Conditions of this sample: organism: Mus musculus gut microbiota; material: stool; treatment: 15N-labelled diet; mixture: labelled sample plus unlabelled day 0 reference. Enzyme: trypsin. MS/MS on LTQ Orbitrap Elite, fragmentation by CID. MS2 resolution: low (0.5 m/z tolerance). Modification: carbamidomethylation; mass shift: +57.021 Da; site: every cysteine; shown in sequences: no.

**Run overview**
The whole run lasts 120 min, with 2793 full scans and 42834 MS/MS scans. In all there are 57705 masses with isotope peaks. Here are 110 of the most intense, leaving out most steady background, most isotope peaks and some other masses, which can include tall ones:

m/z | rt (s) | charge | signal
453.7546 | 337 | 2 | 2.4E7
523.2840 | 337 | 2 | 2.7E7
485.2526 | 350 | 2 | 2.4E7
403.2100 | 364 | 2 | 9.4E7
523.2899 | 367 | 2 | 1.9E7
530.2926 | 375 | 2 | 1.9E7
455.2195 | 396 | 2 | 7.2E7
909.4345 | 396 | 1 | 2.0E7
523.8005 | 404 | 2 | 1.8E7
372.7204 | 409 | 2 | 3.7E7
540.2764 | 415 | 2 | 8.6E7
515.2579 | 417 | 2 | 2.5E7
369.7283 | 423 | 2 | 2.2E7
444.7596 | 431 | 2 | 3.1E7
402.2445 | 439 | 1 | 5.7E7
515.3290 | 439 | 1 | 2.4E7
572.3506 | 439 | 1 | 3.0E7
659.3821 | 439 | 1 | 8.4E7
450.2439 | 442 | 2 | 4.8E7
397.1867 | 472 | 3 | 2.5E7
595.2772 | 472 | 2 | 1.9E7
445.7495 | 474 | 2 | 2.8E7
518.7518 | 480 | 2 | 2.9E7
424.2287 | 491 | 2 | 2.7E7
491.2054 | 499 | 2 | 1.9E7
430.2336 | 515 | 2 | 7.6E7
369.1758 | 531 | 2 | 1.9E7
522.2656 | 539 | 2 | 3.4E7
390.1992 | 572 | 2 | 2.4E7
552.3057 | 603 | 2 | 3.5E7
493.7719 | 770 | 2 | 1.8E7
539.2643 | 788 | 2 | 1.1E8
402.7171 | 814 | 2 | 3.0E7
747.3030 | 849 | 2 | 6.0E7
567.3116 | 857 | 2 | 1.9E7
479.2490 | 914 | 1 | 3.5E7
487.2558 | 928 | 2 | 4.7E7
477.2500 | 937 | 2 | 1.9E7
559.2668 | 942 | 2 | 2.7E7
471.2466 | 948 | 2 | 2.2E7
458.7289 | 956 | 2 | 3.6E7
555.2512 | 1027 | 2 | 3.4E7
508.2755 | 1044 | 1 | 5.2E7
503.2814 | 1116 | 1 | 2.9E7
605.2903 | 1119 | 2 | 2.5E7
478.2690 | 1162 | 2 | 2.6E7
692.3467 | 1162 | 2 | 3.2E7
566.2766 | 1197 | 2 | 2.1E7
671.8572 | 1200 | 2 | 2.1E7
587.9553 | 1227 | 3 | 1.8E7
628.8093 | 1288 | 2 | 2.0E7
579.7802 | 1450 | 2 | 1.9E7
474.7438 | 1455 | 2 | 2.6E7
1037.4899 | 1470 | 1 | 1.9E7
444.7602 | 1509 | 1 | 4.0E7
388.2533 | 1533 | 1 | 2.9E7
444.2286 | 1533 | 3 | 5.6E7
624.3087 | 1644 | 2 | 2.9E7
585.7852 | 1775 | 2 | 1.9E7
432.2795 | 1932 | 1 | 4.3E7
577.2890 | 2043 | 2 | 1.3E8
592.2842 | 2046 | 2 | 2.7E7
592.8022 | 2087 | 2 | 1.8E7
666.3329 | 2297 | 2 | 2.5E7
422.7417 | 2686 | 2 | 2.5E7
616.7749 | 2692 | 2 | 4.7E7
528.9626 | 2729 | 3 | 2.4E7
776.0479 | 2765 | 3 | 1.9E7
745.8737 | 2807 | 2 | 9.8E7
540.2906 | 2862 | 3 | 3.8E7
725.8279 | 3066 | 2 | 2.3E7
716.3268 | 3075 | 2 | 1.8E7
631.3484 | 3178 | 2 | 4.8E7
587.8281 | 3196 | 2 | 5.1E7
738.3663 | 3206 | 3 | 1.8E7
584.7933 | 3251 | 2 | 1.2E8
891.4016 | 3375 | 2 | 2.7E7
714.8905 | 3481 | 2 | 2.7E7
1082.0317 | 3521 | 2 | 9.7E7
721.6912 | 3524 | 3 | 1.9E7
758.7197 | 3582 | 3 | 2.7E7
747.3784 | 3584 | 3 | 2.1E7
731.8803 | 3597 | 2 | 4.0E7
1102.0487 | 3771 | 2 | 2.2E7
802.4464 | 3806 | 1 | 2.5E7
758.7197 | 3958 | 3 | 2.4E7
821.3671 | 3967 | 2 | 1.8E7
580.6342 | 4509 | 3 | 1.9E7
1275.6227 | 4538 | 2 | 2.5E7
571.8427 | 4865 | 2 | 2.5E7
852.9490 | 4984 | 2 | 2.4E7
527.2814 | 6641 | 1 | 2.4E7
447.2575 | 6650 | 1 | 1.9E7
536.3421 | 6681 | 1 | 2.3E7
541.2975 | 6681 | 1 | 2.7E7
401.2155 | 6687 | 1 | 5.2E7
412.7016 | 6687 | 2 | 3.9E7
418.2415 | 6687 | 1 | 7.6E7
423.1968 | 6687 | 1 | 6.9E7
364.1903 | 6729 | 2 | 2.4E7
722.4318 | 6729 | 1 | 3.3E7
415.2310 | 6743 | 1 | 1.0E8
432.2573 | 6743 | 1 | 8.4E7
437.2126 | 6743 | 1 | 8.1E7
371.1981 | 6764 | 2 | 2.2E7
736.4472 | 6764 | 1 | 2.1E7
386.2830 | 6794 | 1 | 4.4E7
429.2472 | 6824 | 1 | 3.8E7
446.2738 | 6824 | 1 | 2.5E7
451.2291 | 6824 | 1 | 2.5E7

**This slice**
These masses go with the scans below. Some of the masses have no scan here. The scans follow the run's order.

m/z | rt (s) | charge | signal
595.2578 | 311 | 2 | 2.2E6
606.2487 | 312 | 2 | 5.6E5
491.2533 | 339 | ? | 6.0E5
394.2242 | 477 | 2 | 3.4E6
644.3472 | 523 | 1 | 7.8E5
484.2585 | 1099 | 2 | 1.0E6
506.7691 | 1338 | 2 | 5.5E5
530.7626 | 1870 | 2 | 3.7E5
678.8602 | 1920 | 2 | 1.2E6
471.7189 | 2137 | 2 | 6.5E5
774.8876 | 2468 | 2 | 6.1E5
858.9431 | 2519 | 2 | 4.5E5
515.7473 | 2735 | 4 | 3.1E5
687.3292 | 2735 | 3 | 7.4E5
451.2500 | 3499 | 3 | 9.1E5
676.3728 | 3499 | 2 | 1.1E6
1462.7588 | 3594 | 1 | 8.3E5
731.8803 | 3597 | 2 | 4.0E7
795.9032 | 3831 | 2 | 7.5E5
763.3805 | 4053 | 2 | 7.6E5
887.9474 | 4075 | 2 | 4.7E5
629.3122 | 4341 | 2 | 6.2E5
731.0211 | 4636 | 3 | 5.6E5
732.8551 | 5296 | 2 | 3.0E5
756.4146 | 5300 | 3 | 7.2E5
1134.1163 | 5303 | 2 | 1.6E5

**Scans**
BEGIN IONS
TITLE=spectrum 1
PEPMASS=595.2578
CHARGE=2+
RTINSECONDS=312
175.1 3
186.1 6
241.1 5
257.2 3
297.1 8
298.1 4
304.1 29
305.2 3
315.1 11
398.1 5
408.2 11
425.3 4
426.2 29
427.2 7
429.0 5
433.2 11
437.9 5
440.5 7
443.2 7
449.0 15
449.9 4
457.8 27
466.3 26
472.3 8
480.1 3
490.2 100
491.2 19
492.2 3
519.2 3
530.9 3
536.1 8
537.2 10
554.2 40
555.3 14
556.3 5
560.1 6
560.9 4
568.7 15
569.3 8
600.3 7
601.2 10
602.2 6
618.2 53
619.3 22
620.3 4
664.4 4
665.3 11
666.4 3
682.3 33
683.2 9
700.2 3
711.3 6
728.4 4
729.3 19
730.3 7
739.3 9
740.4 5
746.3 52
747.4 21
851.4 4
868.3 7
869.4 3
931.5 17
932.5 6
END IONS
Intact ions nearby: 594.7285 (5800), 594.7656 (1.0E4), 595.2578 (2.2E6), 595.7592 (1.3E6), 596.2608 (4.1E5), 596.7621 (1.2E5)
Best hit: EEGQQQGEER
Assignment confidence: 99%
Identified fragments: y1 at 175.1, y2 at 304.1, y3 at 433.2, y4 at 490.2, y5 at 618.2, y6 at 746.3, y8 at 931.5, y8++ at 466.3, b6 at 700.2, y4-H2O at 472.3, y5-H2O at 600.3, y5-NH3 at 601.2, y6-H2O at 728.4, b2-H2O at 241.1, b4-H2O at 426.2, b5-H2O at 554.2, b6-H2O at 682.3, b7-H2O at 739.3, b8-H2O at 868.3, y6-NH3 or a7 at 729.3, y4 isotope at 491.2, b5-H2O isotope at 555.3, y5 isotope at 619.3, y6 isotope at 747.4, y8 isotope at 932.5

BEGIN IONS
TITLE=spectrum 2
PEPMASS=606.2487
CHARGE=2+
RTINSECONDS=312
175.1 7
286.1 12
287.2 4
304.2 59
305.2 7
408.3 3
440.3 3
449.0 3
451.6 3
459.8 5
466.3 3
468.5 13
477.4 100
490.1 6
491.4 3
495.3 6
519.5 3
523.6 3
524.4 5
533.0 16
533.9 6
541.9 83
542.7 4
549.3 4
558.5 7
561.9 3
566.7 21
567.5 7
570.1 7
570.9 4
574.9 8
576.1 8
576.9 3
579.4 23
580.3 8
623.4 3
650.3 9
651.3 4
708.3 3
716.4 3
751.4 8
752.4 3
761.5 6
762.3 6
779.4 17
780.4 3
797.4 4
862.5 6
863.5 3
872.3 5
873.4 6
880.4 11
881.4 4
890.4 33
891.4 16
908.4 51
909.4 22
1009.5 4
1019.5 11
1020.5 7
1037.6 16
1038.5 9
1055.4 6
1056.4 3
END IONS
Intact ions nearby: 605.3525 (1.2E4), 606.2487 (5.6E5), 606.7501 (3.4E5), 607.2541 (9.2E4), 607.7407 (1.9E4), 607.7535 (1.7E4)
Best hit: no peptide assigned

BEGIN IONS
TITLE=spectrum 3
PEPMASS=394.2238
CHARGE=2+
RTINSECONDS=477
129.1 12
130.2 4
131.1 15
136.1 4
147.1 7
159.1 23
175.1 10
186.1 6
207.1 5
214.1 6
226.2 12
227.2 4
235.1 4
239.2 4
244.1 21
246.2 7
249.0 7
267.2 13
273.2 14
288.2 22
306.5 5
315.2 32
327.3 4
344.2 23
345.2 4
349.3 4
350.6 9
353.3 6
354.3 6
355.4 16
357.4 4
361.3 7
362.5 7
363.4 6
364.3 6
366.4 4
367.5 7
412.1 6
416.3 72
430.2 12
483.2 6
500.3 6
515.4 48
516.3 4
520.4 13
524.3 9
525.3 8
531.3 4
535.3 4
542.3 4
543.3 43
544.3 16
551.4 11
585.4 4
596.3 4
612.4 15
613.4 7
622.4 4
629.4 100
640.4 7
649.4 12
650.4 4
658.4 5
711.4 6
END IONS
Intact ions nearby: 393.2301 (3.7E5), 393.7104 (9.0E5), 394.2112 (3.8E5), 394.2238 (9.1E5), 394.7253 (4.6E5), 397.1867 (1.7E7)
Best hit: SANVQLR
Assignment confidence: 99%
Identified fragments: y1 at 175.1, y2 at 288.2, y3 at 416.3, y4 at 515.4, y5 at 629.4, y5++ at 315.2, b2 at 159.1, b3 at 273.2, b5 at 500.3, b6 at 613.4, y5-NH3 at 612.4, b5-NH3 at 483.2, b6-NH3 at 596.3, a2 at 131.1, a4 at 344.2, a6 at 585.4, y4 isotope at 516.3

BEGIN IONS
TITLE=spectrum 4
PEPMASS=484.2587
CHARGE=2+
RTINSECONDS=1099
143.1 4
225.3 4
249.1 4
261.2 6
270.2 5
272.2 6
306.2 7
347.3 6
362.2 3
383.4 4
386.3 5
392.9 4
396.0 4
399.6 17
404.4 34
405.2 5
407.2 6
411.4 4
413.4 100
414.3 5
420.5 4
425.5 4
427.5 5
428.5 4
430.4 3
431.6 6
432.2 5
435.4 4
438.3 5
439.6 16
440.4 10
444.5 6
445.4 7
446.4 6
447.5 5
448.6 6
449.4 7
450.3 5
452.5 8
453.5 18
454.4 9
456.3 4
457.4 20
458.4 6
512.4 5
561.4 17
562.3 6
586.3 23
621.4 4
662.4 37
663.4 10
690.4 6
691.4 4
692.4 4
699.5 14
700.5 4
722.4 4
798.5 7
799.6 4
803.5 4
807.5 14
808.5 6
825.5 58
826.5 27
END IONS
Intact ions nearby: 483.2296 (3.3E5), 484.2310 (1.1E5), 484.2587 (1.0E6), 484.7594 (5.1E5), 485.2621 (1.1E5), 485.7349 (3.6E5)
Best hit: FTGTDVTVK
Assignment confidence: 80%
Identified fragments: y3 at 347.3, y5 at 561.4, y6 at 662.4, b2 at 249.1, b3 at 306.2, b4 at 407.2, b6 at 621.4, b7 at 722.4, y5 isotope at 562.3, y6 isotope at 663.4

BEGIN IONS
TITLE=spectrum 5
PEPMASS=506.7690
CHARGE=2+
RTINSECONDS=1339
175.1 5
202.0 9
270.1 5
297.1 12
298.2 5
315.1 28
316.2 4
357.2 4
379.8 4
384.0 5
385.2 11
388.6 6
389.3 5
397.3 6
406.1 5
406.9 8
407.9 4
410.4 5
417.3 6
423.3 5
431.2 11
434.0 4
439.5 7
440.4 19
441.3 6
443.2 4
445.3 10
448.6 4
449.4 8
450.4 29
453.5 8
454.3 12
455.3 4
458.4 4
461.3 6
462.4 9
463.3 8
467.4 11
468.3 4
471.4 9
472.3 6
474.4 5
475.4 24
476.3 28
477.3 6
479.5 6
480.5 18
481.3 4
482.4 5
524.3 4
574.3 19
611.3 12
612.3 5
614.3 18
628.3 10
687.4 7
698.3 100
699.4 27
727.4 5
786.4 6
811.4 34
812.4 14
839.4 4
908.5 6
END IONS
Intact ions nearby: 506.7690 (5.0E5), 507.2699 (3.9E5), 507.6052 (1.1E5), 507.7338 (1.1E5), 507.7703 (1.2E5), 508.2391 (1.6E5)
Best hit: NSISSTYLK
Assignment confidence: 99%
Identified fragments: y3 at 423.3, y4 at 524.3, y5 at 611.3, y6 at 698.3, y7 at 811.4, b2 at 202.0, b3 at 315.1, b3-H2O at 297.1, b4-NH3 at 385.2, y5 isotope at 612.3, y6 isotope at 699.4, y7 isotope at 812.4

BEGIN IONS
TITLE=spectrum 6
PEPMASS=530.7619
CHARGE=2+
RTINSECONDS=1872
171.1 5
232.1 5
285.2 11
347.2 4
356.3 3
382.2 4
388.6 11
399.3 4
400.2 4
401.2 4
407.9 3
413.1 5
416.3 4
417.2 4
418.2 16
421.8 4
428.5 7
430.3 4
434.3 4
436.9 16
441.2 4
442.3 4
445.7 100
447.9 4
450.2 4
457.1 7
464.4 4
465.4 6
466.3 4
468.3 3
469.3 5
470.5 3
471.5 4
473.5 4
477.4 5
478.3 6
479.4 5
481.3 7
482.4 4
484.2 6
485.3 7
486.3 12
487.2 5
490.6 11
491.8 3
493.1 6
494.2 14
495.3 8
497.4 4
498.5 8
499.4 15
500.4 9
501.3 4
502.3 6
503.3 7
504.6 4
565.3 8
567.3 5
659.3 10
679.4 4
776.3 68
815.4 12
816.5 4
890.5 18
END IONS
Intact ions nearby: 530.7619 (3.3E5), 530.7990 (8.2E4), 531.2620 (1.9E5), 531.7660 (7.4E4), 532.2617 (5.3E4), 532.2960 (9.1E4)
Best hit: GINPNAFDGR
Assignment confidence: 99%
Identified fragments: y2 at 232.1, y3 at 347.2, y4 at 494.2, y5 at 565.3, y6 at 679.4, y7 at 776.3, y7++ at 388.6, y8 at 890.5, y8++ at 445.7, b2 at 171.1, b3 at 285.2, b4 at 382.2, b6 at 567.3, y8-H2O++ at 436.9, b5-H2O at 478.3

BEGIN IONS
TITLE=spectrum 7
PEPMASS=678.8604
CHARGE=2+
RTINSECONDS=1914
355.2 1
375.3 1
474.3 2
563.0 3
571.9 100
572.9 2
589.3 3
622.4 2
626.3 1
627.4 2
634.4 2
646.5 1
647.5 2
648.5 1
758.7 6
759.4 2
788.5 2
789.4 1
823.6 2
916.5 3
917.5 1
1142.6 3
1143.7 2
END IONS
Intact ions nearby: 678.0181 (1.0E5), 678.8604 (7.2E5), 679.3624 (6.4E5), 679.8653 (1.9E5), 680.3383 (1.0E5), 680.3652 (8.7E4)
Best hit: LTPEQQADVISR
Assignment confidence: 99%
Identified fragments: y3 at 375.3, y4 at 474.3, y5 at 589.3, y7 at 788.5, y8 at 916.5, y10 at 1142.6, y10++ at 571.9, y11++ at 622.4, y10-H2O++ at 563.0, y7 isotope at 789.4, y8 isotope at 917.5, y10 isotope at 1143.7

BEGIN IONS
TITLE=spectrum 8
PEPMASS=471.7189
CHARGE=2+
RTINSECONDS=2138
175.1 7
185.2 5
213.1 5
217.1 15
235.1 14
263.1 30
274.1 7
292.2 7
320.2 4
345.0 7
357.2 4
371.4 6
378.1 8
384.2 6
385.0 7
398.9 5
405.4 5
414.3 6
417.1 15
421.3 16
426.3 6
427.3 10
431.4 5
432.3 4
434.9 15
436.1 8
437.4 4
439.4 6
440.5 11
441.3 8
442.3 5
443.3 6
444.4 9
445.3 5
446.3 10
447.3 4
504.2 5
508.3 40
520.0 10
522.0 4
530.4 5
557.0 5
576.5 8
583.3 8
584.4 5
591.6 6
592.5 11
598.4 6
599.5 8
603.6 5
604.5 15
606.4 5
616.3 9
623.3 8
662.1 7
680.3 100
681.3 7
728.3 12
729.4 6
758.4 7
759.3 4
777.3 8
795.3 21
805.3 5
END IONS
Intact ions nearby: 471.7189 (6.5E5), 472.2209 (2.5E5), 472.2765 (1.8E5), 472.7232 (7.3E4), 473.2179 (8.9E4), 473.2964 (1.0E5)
Best hit: FDGDSFVR
Assignment confidence: 99%
Identified fragments: y1 at 175.1, y3 at 421.3, y4 at 508.3, y5 at 623.3, y6 at 680.3, y7 at 795.3, b2 at 263.1, b3 at 320.2, y7-H2O at 777.3, b4-H2O at 417.1, b5-H2O at 504.2, a2 at 235.1, y6 isotope at 681.3

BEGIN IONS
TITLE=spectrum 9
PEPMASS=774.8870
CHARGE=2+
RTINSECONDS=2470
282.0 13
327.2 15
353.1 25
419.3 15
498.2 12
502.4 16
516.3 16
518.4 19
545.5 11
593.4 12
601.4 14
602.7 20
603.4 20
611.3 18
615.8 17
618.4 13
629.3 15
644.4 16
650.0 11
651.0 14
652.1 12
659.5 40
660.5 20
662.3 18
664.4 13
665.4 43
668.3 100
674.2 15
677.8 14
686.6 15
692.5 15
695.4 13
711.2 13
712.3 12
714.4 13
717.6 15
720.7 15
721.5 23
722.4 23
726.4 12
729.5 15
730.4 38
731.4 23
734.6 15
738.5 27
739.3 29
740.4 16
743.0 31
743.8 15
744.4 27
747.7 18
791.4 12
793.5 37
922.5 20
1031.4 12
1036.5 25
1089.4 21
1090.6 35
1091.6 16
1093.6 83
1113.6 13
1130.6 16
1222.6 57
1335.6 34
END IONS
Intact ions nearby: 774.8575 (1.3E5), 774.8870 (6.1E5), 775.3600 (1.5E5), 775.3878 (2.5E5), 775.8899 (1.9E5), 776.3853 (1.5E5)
Best hit: NVLEGNEQFVNSAK
Assignment confidence: 99%
Identified fragments: y4 at 419.3, y5 at 518.4, y6 at 665.4, y7 at 793.5, y8 at 922.5, y9 at 1036.5, y10 at 1093.6, y11 at 1222.6, y12 at 1335.6, y12++ at 668.3, b3 at 327.2, b9 at 1031.4, b10 at 1130.6, y12-H2O++ at 659.5, b7-NH3 at 739.3, b10-NH3 at 1113.6, b7-NH3 isotope at 740.4

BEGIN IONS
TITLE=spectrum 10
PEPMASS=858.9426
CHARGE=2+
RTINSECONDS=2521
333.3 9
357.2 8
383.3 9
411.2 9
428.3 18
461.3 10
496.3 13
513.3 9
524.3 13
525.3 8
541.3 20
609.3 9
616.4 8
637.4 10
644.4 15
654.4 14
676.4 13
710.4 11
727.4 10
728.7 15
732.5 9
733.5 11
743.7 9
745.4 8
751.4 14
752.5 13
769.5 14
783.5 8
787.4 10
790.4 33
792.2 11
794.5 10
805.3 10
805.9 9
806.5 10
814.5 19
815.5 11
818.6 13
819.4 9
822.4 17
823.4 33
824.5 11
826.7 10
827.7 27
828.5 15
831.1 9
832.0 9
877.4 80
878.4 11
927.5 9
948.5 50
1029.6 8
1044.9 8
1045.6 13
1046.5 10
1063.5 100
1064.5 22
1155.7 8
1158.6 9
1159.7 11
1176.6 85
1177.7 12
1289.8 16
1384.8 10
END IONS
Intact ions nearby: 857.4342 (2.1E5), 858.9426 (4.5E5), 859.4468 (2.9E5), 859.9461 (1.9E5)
Best hit: LANEILDASNNTGSAVK
Assignment confidence: 99%
Identified fragments: y5 at 461.3, y7 at 676.4, y8 at 790.4, y9 at 877.4, y10 at 948.5, y11 at 1063.5, y12 at 1176.6, y13 at 1289.8, b4 at 428.3, b5 at 541.3, b6 at 654.4, b7 at 769.5, b9 at 927.5, b11 at 1155.7, y12-H2O at 1158.6, b4-NH3 at 411.2, b5-NH3 at 524.3, b6-NH3 at 637.4, b7-H2O at 751.4, b8-H2O at 822.4, b8-NH3 at 823.4, a5 at 513.3, b8-NH3 isotope at 824.5, y9 isotope at 878.4, y11 isotope at 1064.5, y12 isotope at 1177.7

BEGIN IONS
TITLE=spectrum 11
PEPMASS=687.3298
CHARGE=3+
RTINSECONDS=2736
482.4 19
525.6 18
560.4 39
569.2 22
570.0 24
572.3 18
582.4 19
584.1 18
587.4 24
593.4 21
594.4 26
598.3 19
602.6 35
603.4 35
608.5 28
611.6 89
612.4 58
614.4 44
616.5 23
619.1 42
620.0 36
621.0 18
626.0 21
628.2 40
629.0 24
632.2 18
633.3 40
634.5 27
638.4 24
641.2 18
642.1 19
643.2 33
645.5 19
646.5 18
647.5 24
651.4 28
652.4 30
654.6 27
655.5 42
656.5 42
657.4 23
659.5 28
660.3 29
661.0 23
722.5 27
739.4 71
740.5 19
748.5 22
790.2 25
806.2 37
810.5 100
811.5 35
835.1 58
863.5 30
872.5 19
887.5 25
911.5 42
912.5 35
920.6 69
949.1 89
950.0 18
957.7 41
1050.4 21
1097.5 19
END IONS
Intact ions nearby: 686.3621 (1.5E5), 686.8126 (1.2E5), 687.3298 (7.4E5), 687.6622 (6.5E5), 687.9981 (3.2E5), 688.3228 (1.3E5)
Best hit: YGNDDDRVDSIAQEVVHK
Assignment confidence: 99%
Identified fragments: y4 at 482.4, y5 at 611.6, y6 at 739.4, y7 at 810.5, y13++ at 748.5, y14++ at 806.2, y15++ at 863.5, y16++ at 920.6, y17++ at 949.1, y17+++ at 633.3, b9 at 1050.4, b10++ at 569.2, b11++ at 626.0, b14++ at 790.2, b17++ at 957.7, y5-H2O at 593.4, y6-NH3 at 722.5, y6 isotope at 740.5, y7 isotope at 811.5

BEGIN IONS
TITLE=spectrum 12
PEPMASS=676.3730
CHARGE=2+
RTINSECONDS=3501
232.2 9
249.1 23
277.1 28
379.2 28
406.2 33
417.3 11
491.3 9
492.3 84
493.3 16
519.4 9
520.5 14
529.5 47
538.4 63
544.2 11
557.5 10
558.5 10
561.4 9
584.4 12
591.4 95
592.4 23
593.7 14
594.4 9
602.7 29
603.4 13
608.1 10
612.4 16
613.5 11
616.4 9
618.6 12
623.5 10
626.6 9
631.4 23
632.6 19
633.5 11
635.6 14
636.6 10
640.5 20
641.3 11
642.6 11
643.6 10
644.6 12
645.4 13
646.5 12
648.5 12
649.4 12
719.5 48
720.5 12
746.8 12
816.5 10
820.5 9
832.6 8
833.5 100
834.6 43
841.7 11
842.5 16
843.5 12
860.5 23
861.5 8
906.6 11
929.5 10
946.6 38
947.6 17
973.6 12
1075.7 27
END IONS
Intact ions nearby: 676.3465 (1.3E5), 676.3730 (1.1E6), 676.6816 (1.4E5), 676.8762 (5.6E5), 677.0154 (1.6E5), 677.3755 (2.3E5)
Best hit: FEEINKVLFGR
Assignment confidence: 99%
Identified fragments: y2 at 232.2, y3 at 379.2, y4 at 492.3, y5 at 591.4, y6 at 719.5, y7 at 833.5, y7++ at 417.3, y8 at 946.6, y9 at 1075.7, y9++ at 538.4, b2 at 277.1, b3 at 406.2, b7 at 860.5, b8 at 973.6, y7-NH3 at 816.5, y8-NH3 at 929.5, y9-H2O++ at 529.5, b7-H2O at 842.5, a2 at 249.1, a4 at 491.3, y4 isotope at 493.3, y5 isotope at 592.4, y6 isotope at 720.5, y7 isotope at 834.6, b7 isotope at 861.5, y8 isotope at 947.6

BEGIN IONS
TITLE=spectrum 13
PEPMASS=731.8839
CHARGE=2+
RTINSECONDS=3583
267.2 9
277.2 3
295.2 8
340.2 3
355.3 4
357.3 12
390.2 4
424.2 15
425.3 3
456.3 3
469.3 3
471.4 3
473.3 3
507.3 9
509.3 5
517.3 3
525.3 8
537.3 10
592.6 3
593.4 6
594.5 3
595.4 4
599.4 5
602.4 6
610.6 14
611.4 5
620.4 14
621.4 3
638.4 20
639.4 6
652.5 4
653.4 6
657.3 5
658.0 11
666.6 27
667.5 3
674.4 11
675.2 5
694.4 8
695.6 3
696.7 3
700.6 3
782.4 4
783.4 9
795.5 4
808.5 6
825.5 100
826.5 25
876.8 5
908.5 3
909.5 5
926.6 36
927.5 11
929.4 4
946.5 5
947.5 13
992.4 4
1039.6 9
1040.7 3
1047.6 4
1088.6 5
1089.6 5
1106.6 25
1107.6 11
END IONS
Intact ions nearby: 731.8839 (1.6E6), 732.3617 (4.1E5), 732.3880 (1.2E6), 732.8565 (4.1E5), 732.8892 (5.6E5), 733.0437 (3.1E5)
Best hit: FFEITPEKNPQL
Assignment confidence: 99%
Identified fragments: y3 at 357.3, y4 at 471.4, y5 at 599.4, y7 at 825.5, y8 at 926.6, y9 at 1039.6, b2 at 295.2, b3 at 424.2, b4 at 537.3, b5 at 638.4, b8 at 992.4, b9 at 1106.6, b11++ at 666.6, y3-NH3 at 340.2, y7-NH3 at 808.5, y8-H2O at 908.5, y8-NH3 at 909.5, b2-H2O at 277.2, b5-H2O at 620.4, b9-H2O at 1088.6, b9-NH3 at 1089.6, a2 at 267.2, a4 at 509.3, b3 isotope at 425.3, b5-H2O isotope at 621.4, b5 isotope at 639.4, y7 isotope at 826.5, y8 isotope at 927.5, y9 isotope at 1040.7, b9 isotope at 1107.6

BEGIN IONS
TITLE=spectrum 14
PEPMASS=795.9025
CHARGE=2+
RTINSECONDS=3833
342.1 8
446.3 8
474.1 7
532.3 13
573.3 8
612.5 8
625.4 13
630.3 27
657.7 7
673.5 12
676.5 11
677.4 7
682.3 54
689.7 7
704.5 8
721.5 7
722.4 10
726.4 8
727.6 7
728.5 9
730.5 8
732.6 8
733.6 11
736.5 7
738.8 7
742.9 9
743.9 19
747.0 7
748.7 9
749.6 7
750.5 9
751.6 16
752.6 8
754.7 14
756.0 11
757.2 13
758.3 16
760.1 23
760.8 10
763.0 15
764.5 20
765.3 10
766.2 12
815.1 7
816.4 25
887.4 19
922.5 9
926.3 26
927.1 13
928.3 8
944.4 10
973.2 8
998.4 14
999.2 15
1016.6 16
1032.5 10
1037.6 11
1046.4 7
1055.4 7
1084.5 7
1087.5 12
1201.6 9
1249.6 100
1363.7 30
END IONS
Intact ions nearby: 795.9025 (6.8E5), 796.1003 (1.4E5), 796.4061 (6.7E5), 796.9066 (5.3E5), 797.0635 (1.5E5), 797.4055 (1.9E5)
Best hit: LYLNAEAWGVDSPR
Assignment confidence: 99%
Identified fragments: y4 at 474.1, y5 at 573.3, y6 at 630.3, y7 at 816.4, y8 at 887.4, y9 at 1016.6, y10 at 1087.5, y11 at 1201.6, y12++ at 657.7, b6 at 704.5, b7-NH3 at 758.3, b8-NH3 at 944.4

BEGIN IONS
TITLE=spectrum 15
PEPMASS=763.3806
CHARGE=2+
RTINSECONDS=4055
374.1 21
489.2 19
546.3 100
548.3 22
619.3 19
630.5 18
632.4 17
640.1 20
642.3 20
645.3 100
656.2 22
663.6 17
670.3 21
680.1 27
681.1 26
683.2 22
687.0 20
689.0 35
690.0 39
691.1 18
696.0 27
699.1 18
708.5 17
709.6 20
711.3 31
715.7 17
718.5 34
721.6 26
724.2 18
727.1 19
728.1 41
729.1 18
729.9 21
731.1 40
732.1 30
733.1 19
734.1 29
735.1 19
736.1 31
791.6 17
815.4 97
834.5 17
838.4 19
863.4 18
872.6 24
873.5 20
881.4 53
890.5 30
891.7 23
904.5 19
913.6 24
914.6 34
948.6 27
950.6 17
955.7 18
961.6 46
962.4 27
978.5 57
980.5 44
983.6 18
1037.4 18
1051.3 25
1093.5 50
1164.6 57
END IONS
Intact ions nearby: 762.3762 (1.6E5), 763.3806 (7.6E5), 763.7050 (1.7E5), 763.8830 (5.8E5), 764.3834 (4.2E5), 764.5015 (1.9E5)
Best hit: FDVADYGIVGDLNK
Assignment confidence: 50%
Close rivals: FDVADYGLVGDLNK [50%]
Mass alone cannot separate the I and L versions.
Identified fragments, assuming the first: y3 at 374.1, y4 at 489.2, y5 at 546.3, y6 at 645.3, y8 at 815.4, y9 at 978.5, y10 at 1093.5, y11 at 1164.6, y12++ at 632.4, y13++ at 690.0, b5 at 548.3, b6 at 711.3, b8 at 881.4, b9 at 980.5, b10 at 1037.4, b8-H2O at 863.4, a6 at 683.2

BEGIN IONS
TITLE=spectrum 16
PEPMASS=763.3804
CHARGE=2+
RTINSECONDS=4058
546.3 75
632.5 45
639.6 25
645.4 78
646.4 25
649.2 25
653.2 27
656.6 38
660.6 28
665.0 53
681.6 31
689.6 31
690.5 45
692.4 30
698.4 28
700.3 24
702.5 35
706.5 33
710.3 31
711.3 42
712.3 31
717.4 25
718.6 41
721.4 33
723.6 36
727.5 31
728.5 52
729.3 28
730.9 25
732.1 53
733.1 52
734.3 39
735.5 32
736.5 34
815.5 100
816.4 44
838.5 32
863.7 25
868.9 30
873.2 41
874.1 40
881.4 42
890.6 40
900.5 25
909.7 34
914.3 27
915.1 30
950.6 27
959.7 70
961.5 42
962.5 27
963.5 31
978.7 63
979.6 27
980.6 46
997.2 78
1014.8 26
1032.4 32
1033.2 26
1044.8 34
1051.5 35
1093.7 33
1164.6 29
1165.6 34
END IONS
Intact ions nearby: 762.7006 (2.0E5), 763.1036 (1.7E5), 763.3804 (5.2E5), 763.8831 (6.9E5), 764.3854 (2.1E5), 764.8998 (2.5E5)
Best hit: FDVADYGIVGDLNK
Assignment confidence: 50%
Close rivals: FDVADYGLVGDLNK [50%]
Mass alone cannot separate the I and L versions.
Identified fragments, assuming the first: y5 at 546.3, y6 at 645.4, y8 at 815.5, y9 at 978.7, y10 at 1093.7, y11 at 1164.6, y12++ at 632.5, b6 at 711.3, b8 at 881.4, b9 at 980.6, y6 isotope at 646.4, y8 isotope at 816.4, y9 isotope at 979.6

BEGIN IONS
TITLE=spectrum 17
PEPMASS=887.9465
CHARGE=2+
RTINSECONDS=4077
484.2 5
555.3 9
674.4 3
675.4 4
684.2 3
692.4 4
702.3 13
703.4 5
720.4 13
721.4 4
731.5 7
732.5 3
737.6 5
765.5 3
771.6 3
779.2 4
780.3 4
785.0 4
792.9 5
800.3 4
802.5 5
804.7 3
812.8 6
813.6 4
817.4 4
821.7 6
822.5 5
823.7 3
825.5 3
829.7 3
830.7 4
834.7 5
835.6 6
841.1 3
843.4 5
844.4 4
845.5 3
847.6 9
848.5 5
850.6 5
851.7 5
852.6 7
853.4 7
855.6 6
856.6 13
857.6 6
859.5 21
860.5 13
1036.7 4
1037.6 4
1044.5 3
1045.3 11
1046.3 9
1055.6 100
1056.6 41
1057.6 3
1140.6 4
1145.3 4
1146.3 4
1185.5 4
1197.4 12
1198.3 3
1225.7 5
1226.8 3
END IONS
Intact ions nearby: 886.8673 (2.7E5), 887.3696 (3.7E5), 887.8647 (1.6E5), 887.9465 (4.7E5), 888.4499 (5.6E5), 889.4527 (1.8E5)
Best hit: AFSEDGLPVGAGLEDLGK
Assignment confidence: 99%
Identified fragments: y6 at 674.4, y7 at 731.5, y8 at 802.5, y9 at 859.5, y11 at 1055.6, y13 at 1225.7, b7 at 720.4, b8 at 817.4, b11 at 1044.5, y11-H2O at 1037.6, b7-H2O at 702.3, a7 at 692.4, b7-H2O isotope at 703.4, b7 isotope at 721.4, y7 isotope at 732.5, y9 isotope at 860.5, y11 isotope at 1056.6, y13 isotope at 1226.8

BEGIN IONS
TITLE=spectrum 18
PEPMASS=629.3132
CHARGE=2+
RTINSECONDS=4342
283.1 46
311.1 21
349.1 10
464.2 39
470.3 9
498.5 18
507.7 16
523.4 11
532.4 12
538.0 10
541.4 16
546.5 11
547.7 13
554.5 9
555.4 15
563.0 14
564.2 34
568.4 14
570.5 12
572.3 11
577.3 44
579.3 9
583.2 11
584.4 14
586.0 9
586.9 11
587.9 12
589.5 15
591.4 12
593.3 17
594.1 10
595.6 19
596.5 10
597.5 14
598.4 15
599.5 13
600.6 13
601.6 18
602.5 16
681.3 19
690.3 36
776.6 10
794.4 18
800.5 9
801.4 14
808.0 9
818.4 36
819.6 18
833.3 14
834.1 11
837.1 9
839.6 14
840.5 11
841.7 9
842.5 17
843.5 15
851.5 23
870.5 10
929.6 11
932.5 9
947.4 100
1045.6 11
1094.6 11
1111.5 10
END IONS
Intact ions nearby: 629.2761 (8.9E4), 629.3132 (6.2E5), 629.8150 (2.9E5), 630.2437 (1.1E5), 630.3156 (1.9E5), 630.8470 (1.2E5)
Best hit: YFEQLIDAMK
Assignment confidence: 99%
Identified fragments: y3 at 349.1, y4 at 464.2, y5 at 577.3, y6 at 690.3, y7 at 818.4, y8 at 947.4, y9 at 1094.6, b2 at 311.1, b5 at 681.3, b6 at 794.4, b9 at 1111.5, y7-NH3 at 801.4, a2 at 283.1

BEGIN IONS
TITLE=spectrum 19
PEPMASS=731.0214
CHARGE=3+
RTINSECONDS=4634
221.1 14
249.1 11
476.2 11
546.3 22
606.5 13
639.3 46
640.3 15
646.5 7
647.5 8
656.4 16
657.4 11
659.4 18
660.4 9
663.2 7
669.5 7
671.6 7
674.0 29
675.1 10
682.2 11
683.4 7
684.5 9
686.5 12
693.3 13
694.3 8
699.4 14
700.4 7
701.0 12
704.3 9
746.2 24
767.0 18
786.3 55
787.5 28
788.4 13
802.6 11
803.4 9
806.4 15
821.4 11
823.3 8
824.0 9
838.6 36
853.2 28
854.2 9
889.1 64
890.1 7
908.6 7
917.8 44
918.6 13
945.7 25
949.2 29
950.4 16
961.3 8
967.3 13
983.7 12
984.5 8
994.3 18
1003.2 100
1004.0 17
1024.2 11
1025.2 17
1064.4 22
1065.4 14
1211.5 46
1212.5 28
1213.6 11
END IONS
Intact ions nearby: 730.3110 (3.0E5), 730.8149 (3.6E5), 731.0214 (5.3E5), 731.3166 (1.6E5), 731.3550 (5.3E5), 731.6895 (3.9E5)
Best hit: SVDLTTDLHSMGQFIQDGAR
Assignment confidence: 90%
Identified fragments: y5 at 546.3, y6 at 659.4, y7 at 806.4, y12++ at 674.0, y15++ at 838.6, y16++ at 889.1, y17++ at 945.7, y18++ at 1003.2, b13++ at 693.3, b14++ at 767.0, b15++ at 823.3, b13-H2O++ at 684.5, a7 at 704.3, y6 isotope at 660.4

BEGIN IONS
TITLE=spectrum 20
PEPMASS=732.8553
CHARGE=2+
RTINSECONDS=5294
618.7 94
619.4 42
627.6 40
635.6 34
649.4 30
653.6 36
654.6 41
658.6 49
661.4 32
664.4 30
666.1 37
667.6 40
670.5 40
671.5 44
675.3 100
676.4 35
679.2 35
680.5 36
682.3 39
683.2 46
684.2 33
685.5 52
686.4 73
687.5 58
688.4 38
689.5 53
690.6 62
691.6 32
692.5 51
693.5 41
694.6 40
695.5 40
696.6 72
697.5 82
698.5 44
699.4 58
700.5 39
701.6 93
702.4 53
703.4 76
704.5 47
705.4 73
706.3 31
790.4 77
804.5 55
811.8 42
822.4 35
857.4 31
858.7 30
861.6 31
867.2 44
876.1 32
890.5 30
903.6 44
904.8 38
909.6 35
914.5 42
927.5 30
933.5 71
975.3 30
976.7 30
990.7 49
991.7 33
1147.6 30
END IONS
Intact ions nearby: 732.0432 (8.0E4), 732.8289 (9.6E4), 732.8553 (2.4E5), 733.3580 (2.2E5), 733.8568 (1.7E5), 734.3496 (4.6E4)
Best hit: FIDWIEETIANN
Assignment confidence: 35%
Identified fragments: y6 at 661.4, y7 at 790.4, y8 at 903.6, b5 at 675.3, b6 at 804.5, b7 at 933.5, b9 at 1147.6, b5 isotope at 676.4

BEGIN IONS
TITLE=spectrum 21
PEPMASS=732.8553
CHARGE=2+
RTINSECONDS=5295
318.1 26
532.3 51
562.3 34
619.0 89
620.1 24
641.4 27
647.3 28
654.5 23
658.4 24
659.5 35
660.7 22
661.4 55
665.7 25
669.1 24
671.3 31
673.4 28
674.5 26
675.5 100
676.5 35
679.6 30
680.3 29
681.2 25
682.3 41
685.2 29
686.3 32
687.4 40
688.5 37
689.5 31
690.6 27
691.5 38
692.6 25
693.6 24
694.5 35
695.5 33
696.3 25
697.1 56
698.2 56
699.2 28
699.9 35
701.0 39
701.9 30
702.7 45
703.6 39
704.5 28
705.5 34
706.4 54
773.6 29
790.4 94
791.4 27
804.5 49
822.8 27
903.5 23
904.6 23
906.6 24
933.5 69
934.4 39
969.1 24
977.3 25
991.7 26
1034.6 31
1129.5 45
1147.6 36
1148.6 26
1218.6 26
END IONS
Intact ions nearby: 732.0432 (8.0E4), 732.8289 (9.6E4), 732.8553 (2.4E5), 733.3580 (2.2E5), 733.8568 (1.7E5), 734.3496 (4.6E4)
Best hit: FIDWIEETIANN
Assignment confidence: 99%
Identified fragments: y3 at 318.1, y5 at 532.3, y6 at 661.4, y7 at 790.4, y8 at 903.5, b4 at 562.3, b5 at 675.5, b6 at 804.5, b7 at 933.5, b8 at 1034.6, b9 at 1147.6, b10 at 1218.6, a5 at 647.3, b5 isotope at 676.5, y7 isotope at 791.4, b7 isotope at 934.4, b9 isotope at 1148.6

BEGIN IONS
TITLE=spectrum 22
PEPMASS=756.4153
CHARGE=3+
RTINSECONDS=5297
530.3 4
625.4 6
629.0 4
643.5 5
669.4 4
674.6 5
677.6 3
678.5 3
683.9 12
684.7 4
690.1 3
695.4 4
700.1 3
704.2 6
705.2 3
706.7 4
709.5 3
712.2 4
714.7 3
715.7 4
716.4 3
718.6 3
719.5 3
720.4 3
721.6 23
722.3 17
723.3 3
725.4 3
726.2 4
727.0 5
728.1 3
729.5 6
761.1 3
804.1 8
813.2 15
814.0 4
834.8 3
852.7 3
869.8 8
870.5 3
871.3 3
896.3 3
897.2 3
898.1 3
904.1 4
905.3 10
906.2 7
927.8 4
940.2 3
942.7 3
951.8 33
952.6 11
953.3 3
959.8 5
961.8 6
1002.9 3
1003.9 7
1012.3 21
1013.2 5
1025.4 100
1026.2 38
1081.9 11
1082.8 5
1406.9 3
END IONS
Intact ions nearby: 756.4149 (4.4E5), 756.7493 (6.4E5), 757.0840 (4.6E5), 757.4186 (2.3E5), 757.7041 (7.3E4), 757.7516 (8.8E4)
Best hit: MITLAIPVNKPGRFESFFLS
Assignment confidence: 99%
Identified fragments: y6 at 729.5, y14++ at 813.2, y15++ at 869.8, y16++ at 905.3, y17++ at 961.8, y18++ at 1012.3, b5 at 530.3, b6 at 643.5, b17++ at 951.8, b18++ at 1025.4, b18+++ at 683.9, b19+++ at 721.6, y14-H2O++ at 804.1, y17-H2O++ at 952.6, b19++ or b10 at 1081.9

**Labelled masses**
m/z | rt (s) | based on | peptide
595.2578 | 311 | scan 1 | EEGQQQGEER
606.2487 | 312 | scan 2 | unassigned
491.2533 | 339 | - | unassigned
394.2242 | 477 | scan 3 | SANVQLR
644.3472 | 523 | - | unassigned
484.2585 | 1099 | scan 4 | FTGTDVTVK (uncertain)
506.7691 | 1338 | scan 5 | NSISSTYLK
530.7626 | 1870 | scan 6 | GINPNAFDGR
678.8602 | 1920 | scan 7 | LTPEQQADVISR
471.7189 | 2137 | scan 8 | FDGDSFVR
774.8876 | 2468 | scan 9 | NVLEGNEQFVNSAK
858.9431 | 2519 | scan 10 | LANEILDASNNTGSAVK
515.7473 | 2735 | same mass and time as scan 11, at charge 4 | YGNDDDRVDSIAQEVVHK
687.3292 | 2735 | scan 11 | YGNDDDRVDSIAQEVVHK
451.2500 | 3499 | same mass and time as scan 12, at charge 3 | FEEINKVLFGR
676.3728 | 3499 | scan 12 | FEEINKVLFGR
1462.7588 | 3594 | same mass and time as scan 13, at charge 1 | FFEITPEKNPQL
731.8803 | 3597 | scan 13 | FFEITPEKNPQL
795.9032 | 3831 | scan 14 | LYLNAEAWGVDSPR
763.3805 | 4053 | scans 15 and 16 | FDVADYGIVGDLNK (I or L uncertain)
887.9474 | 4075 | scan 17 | AFSEDGLPVGAGLEDLGK
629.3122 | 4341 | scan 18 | YFEQLIDAMK
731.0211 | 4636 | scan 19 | SVDLTTDLHSMGQFIQDGAR
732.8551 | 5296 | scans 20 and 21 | FIDWIEETIANN
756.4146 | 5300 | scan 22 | MITLAIPVNKPGRFESFFLS
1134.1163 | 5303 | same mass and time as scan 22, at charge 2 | MITLAIPVNKPGRFESFFLS